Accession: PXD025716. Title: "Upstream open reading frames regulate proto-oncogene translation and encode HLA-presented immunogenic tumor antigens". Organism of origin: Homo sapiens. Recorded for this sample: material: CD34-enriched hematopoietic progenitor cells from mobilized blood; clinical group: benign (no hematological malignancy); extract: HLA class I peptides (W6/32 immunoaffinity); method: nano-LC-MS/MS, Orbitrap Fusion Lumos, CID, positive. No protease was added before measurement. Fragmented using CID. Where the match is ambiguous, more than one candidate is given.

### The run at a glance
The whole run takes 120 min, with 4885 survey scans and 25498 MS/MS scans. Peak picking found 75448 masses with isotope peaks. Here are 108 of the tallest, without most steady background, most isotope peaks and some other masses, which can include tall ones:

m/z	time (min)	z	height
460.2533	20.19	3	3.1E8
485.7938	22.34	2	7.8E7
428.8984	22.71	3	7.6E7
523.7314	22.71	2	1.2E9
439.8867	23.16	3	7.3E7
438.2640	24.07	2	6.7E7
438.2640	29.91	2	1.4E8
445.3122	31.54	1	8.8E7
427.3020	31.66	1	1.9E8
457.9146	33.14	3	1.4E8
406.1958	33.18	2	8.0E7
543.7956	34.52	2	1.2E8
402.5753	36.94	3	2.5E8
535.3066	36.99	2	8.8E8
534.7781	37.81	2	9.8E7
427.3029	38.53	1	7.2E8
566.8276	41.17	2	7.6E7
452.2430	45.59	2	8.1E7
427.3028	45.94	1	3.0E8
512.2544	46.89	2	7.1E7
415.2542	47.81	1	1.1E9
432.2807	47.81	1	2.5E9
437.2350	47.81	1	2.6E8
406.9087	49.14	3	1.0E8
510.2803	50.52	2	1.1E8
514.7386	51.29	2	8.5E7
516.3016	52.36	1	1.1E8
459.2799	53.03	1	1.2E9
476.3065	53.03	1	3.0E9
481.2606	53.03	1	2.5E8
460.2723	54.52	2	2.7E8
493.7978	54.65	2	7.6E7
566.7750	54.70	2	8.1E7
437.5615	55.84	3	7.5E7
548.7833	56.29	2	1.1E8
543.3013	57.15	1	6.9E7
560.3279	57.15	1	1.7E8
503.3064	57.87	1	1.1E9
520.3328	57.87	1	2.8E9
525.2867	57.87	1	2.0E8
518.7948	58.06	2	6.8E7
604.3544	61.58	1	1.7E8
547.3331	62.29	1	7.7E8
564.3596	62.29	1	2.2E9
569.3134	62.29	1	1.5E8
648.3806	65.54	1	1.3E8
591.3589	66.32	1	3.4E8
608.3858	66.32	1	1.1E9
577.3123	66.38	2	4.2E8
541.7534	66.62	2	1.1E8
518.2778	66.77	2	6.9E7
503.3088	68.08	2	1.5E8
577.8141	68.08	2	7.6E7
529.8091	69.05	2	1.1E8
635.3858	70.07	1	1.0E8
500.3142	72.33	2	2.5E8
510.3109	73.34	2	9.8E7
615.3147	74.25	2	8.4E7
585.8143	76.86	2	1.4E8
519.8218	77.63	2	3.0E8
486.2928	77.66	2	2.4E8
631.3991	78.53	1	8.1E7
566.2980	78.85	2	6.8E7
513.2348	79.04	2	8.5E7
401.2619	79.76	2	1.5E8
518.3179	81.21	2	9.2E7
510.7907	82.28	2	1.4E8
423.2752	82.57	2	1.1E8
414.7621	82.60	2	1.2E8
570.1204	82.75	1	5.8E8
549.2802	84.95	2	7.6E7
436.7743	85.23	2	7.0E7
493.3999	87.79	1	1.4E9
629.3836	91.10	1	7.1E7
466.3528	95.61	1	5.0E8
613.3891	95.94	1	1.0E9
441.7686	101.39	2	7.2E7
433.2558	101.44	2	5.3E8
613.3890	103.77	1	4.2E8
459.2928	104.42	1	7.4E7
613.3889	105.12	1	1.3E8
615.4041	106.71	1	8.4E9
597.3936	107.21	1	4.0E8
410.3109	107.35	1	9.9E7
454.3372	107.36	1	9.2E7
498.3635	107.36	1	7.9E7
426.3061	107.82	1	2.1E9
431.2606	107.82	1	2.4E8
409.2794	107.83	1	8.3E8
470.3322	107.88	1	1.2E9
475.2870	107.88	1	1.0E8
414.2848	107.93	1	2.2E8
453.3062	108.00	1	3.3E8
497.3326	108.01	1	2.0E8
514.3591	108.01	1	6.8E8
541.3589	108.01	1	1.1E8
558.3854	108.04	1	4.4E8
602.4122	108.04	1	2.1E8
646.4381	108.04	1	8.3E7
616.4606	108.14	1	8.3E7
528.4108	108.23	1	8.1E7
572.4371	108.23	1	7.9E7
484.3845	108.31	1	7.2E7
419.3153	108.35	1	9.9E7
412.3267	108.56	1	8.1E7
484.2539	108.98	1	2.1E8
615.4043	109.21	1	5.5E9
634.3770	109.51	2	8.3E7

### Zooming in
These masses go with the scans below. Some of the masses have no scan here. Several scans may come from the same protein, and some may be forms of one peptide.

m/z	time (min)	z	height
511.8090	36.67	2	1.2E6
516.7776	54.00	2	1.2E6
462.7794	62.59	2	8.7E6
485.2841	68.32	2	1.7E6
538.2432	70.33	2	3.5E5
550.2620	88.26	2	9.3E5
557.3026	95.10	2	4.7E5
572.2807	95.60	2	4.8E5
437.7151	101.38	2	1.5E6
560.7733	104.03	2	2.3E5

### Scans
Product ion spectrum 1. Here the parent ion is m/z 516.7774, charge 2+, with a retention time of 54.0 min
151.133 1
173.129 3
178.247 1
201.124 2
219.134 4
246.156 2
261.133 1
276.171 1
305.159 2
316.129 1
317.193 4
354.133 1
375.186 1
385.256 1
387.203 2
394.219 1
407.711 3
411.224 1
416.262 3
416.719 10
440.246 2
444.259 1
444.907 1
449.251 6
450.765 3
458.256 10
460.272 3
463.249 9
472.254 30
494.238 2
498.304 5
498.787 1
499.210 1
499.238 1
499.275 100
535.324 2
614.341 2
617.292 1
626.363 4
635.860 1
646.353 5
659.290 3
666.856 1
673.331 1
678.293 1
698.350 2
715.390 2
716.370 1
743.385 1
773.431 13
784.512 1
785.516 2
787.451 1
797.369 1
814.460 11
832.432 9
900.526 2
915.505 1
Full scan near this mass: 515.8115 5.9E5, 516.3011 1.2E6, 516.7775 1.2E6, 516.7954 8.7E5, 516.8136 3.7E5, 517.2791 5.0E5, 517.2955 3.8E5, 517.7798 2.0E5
Peak identities: b8++ at 472.254, y7++ at 416.719, b8-H2O++ at 463.249, y7 at 832.432, y6 at 646.353, y3 at 317.193, y7-H2O++ at 407.711, a2 at 173.129, y4 at 416.262, b2 at 201.124, y2 at 246.156, b3 at 387.203, b6-H2O at 698.350, b5 at 617.292
Proposed peptides:
* SLWETVARA, firm
Source protein: Integrator complex assembly factor BRAT1 (BRAT1, Q6PJG6)
Probably mixed in: RLLDGAFKL [z=2] - b4 at 498.304, y5 at 535.324, b6 at 626.363, b7 at 773.431

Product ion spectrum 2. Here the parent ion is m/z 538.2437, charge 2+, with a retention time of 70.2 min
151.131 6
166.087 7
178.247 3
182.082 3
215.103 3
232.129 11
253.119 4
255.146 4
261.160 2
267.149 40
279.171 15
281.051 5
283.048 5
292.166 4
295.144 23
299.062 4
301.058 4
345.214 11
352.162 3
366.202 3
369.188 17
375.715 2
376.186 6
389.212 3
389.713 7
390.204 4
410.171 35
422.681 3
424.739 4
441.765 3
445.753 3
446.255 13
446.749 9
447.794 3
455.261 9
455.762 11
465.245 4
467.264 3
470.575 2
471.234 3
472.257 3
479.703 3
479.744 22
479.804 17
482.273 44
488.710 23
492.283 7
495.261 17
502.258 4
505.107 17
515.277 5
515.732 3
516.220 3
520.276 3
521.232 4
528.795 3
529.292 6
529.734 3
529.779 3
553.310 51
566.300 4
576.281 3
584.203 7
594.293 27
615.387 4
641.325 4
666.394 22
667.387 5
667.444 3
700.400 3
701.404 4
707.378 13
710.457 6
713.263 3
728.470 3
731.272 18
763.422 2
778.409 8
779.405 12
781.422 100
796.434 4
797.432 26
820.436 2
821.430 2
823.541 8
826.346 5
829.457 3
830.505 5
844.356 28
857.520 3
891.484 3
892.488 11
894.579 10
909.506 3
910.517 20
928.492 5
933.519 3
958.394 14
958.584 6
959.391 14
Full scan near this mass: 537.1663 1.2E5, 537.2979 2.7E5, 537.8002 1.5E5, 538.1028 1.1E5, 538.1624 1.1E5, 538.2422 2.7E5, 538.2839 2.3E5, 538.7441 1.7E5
Peak identities: b7 at 844.356, b6 at 731.272, b8 13C at 959.391, b8 at 958.394, y2 at 232.129, y3 at 345.214, b5 at 584.203, y4 at 492.283, b7-H2O at 826.346, parent-NH3++ at 529.734, y2-NH3 at 215.103, b6-H2O at 713.263
Proposed peptides:
* YMSDSFINV, good
Source protein: G patch domain-containing protein 11 (GPATCH11, Q8N954)
Probably mixed in: FFDLALNHV [z=2] - y2 at 255.146, b2 at 295.144, y3 at 369.188, b3 at 410.171, y4 at 482.273, y5 at 553.310, b5 at 594.293, y6 at 666.394, b6 at 707.378, y7 at 781.422, y8 at 928.492

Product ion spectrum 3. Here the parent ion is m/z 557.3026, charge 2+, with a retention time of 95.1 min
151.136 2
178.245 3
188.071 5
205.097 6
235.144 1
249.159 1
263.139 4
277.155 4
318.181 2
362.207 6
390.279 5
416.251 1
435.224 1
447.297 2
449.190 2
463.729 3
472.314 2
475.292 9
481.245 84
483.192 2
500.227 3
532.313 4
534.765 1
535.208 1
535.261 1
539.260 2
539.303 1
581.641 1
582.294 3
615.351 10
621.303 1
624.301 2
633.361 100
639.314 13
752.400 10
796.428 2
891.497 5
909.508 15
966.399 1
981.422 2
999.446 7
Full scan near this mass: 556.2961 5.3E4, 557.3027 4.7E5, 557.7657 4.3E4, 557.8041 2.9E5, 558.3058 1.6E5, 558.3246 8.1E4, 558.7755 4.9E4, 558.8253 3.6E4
Peak identities: b6 at 633.361, y3 at 481.245, b8 at 909.508, y5 at 639.314, b6-H2O at 615.351, y6 at 752.400, b4 at 475.292, b3 at 362.207, y1 at 205.097, b8-H2O at 891.497, int(YL) at 277.155, b5 at 532.313, b2 at 263.139, y4 at 582.294, b7 at 796.428, y2 at 318.181, a4 at 447.297, y5-H2O at 621.303, int(YL-CO) at 249.159, a2 at 235.144, int(LGTY) at 435.224
Proposed peptides:
* VYVLGTYLW, firm
Source protein: Protein-arginine deiminase type-2 (PADI2, Q9Y2J8)

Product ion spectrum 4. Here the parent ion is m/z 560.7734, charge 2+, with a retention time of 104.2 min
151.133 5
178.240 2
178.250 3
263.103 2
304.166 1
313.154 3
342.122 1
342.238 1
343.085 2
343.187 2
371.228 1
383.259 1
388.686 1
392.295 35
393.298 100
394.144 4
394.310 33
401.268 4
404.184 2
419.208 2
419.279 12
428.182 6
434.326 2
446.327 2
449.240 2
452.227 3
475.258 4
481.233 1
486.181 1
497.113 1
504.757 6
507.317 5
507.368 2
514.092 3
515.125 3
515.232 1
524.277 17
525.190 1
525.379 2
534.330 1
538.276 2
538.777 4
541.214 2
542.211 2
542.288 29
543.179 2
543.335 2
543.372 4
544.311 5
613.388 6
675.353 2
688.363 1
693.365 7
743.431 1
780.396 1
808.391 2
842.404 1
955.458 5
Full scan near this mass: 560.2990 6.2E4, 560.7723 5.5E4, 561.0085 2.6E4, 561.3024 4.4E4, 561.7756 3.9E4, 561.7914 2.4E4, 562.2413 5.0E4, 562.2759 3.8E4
Peak identities: b6 at 693.365, y3 at 428.182, b8 at 955.458, b5-H2O at 544.311, y2 at 313.154, b6-H2O at 675.353, y4-H2O at 541.214, b7 at 808.391, b4 at 449.240, a7 at 780.396
Proposed peptides:
* IYATIMDFF, good
Source protein: NFU1 iron-sulfur cluster scaffold homolog, mitochondrial (NFU1, Q9UMS0)

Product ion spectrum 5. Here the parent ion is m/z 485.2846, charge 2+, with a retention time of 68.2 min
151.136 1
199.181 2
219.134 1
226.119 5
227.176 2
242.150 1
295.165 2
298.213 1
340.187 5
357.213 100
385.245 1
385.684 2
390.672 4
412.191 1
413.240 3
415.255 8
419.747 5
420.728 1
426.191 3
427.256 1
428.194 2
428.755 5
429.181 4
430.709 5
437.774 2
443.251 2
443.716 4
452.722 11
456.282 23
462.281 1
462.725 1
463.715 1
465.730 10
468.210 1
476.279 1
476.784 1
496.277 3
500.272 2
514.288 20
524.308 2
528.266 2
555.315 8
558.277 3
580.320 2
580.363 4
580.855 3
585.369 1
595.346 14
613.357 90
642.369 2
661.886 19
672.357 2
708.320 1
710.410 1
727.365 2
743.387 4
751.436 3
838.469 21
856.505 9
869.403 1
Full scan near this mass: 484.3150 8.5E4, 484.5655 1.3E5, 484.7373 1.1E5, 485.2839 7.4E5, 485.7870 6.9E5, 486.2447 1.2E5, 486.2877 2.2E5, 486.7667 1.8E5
Peak identities: y3 at 357.213, b6 at 613.357, y4 at 456.282, b8 at 838.469, b5 at 514.288, b6-H2O at 595.346, int(PQ) at 226.119, y3-NH3 at 340.187, y7 at 743.387, b5-H2O at 496.277, y6 at 672.357, b2 at 227.176, a2 at 199.181, b7 at 710.410, b4 at 385.245, b3 at 298.213, parent-H2O++ 13C at 476.784, y2-H2O at 242.150, parent-H2O++ at 476.279
Proposed peptides:
* LLASEVPQL, firm
Source protein: Integrator complex assembly factor BRAT1 (BRAT1, Q6PJG6)

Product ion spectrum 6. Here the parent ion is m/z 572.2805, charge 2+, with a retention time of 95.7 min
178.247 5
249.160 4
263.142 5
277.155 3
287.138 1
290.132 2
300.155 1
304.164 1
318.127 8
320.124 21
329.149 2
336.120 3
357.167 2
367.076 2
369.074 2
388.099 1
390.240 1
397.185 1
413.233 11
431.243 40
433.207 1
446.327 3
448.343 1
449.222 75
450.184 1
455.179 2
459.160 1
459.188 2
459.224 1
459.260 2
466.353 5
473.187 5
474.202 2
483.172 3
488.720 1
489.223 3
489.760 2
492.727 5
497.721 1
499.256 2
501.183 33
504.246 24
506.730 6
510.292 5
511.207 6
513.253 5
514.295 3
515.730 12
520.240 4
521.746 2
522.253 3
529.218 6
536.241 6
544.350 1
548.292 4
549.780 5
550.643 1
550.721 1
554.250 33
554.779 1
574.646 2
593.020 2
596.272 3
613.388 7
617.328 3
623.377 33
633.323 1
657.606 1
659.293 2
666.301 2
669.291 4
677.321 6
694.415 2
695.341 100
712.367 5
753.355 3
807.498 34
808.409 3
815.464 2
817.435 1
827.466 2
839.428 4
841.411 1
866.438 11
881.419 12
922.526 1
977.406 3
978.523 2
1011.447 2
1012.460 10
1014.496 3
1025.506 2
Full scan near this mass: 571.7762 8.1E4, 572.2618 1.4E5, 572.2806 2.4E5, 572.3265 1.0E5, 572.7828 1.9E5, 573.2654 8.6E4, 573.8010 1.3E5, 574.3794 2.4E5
Peak identities: b6 at 695.341, y3 at 449.222, b7 at 881.419, b8 at 1012.460, y2 at 263.142, y4 at 548.292, b5 at 596.272, y6 at 808.409, b4 at 433.207
Proposed peptides:
* FTSPYVWML, firm
Source protein: F-box/LRR-repeat protein 5 (FBXL5, Q9UKA1)

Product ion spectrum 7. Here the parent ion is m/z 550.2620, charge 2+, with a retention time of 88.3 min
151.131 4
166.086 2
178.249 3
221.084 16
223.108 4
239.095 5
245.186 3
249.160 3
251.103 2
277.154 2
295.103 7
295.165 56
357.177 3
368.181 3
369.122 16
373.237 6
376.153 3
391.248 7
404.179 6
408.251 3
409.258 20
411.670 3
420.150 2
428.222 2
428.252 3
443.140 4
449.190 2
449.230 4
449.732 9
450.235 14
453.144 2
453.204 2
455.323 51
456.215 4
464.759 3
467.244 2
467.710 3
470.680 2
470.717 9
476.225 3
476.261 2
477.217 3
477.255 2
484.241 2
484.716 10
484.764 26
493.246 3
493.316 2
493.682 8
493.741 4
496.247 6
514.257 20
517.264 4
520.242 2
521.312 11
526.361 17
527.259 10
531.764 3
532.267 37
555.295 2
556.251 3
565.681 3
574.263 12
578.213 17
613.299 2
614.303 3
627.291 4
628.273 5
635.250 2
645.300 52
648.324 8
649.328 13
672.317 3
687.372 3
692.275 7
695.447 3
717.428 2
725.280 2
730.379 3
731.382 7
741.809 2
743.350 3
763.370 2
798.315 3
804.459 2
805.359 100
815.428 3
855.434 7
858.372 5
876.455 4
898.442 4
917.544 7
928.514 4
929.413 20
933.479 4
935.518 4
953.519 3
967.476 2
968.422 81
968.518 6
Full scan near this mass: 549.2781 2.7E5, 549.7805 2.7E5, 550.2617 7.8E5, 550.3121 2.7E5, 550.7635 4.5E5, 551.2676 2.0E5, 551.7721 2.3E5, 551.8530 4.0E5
Peak identities: b7 at 805.359, y2 at 295.165, y7 at 929.413, b6 at 692.275, b6-CH4SO at 628.273, y3 at 408.251, y2-H2O at 277.154
Proposed peptides:
* GLDMQM[Oxidation]IIY, tentative
* GLDM[Oxidation]QMIIY, speculative
The site of the modification is ambiguous.
Source protein: Phosphatidylinositol 3-kinase C2 domain-containing subunit gamma (PIK3C2G, O75747), if the peptide is right

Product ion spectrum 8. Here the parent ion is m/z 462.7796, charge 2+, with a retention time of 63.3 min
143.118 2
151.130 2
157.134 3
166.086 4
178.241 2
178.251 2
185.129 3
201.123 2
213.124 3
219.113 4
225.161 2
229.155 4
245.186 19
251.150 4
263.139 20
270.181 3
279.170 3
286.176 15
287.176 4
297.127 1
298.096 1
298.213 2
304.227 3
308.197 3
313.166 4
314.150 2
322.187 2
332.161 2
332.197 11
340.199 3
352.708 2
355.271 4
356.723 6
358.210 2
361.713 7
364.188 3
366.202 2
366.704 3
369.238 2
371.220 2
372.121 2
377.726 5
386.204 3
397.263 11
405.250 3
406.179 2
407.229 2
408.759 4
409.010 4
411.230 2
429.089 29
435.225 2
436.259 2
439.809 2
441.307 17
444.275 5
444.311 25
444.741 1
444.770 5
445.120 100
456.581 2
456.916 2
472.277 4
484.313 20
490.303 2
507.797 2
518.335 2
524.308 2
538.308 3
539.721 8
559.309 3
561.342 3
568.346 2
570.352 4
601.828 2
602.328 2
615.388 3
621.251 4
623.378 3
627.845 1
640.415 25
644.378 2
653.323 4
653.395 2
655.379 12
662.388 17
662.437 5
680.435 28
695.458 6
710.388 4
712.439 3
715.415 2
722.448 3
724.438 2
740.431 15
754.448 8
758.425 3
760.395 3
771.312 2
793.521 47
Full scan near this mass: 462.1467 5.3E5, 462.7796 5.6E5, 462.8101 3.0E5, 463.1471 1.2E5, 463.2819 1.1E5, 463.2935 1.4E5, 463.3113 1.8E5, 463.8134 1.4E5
Peak identities: y6 at 655.379, y7 at 754.448, y7++ at 377.726, b3 at 270.181, a2 at 143.118, y5 at 568.346, y2-H2O at 201.123
Proposed peptides:
* GLVSIHVSL, fair
Source protein: Protein-arginine deiminase type-2 (PADI2, Q9Y2J8), if the peptide is right
Probably mixed in: ALSSLIHAL [z=2] - b2 at 185.129, y3 at 340.199, b5 at 472.277, y6 at 653.395, y7 at 740.431

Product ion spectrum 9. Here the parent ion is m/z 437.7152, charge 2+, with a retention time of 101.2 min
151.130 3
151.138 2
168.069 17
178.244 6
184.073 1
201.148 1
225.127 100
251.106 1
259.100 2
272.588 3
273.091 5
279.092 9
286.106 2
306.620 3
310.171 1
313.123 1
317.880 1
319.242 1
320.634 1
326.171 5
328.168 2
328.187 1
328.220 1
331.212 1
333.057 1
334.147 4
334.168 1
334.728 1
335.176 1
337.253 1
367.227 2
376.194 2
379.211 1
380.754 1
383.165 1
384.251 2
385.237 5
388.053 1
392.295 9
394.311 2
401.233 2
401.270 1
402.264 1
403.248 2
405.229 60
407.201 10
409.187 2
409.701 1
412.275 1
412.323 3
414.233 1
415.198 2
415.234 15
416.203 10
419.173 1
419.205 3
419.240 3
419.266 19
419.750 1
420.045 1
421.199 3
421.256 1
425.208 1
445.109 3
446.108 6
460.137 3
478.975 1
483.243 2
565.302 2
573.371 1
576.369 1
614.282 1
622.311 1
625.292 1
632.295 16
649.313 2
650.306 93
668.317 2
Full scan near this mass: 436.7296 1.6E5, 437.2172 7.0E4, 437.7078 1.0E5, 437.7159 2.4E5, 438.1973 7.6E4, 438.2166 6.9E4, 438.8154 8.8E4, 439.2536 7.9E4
Peak identities: -
Proposed peptides: unidentified

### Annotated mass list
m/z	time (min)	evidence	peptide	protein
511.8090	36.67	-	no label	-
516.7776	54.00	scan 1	SLWETVARA	BRAT1
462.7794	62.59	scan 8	GLVSIHVSL (uncertain)	PADI2, if the peptide is right
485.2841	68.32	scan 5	LLASEVPQL	BRAT1
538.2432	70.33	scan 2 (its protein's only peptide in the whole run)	YMSDSFINV	GPATCH11 (rests on one peptide)
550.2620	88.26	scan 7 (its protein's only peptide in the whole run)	GLDMQM[Oxidation]IIY (only a guess)	PIK3C2G, if the peptide is right (rests on one peptide)
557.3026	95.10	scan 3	VYVLGTYLW	PADI2
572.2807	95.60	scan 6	FTSPYVWML	FBXL5
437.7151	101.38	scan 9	no label	-
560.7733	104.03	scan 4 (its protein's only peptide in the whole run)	IYATIMDFF	NFU1 (rests on one peptide)

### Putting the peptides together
- Scans 1 and 5: 2 peptides of Integrator complex assembly factor BRAT1 (BRAT1, Q6PJG6). These scans cover residues 278-286 and 541-549 of its 821 residues.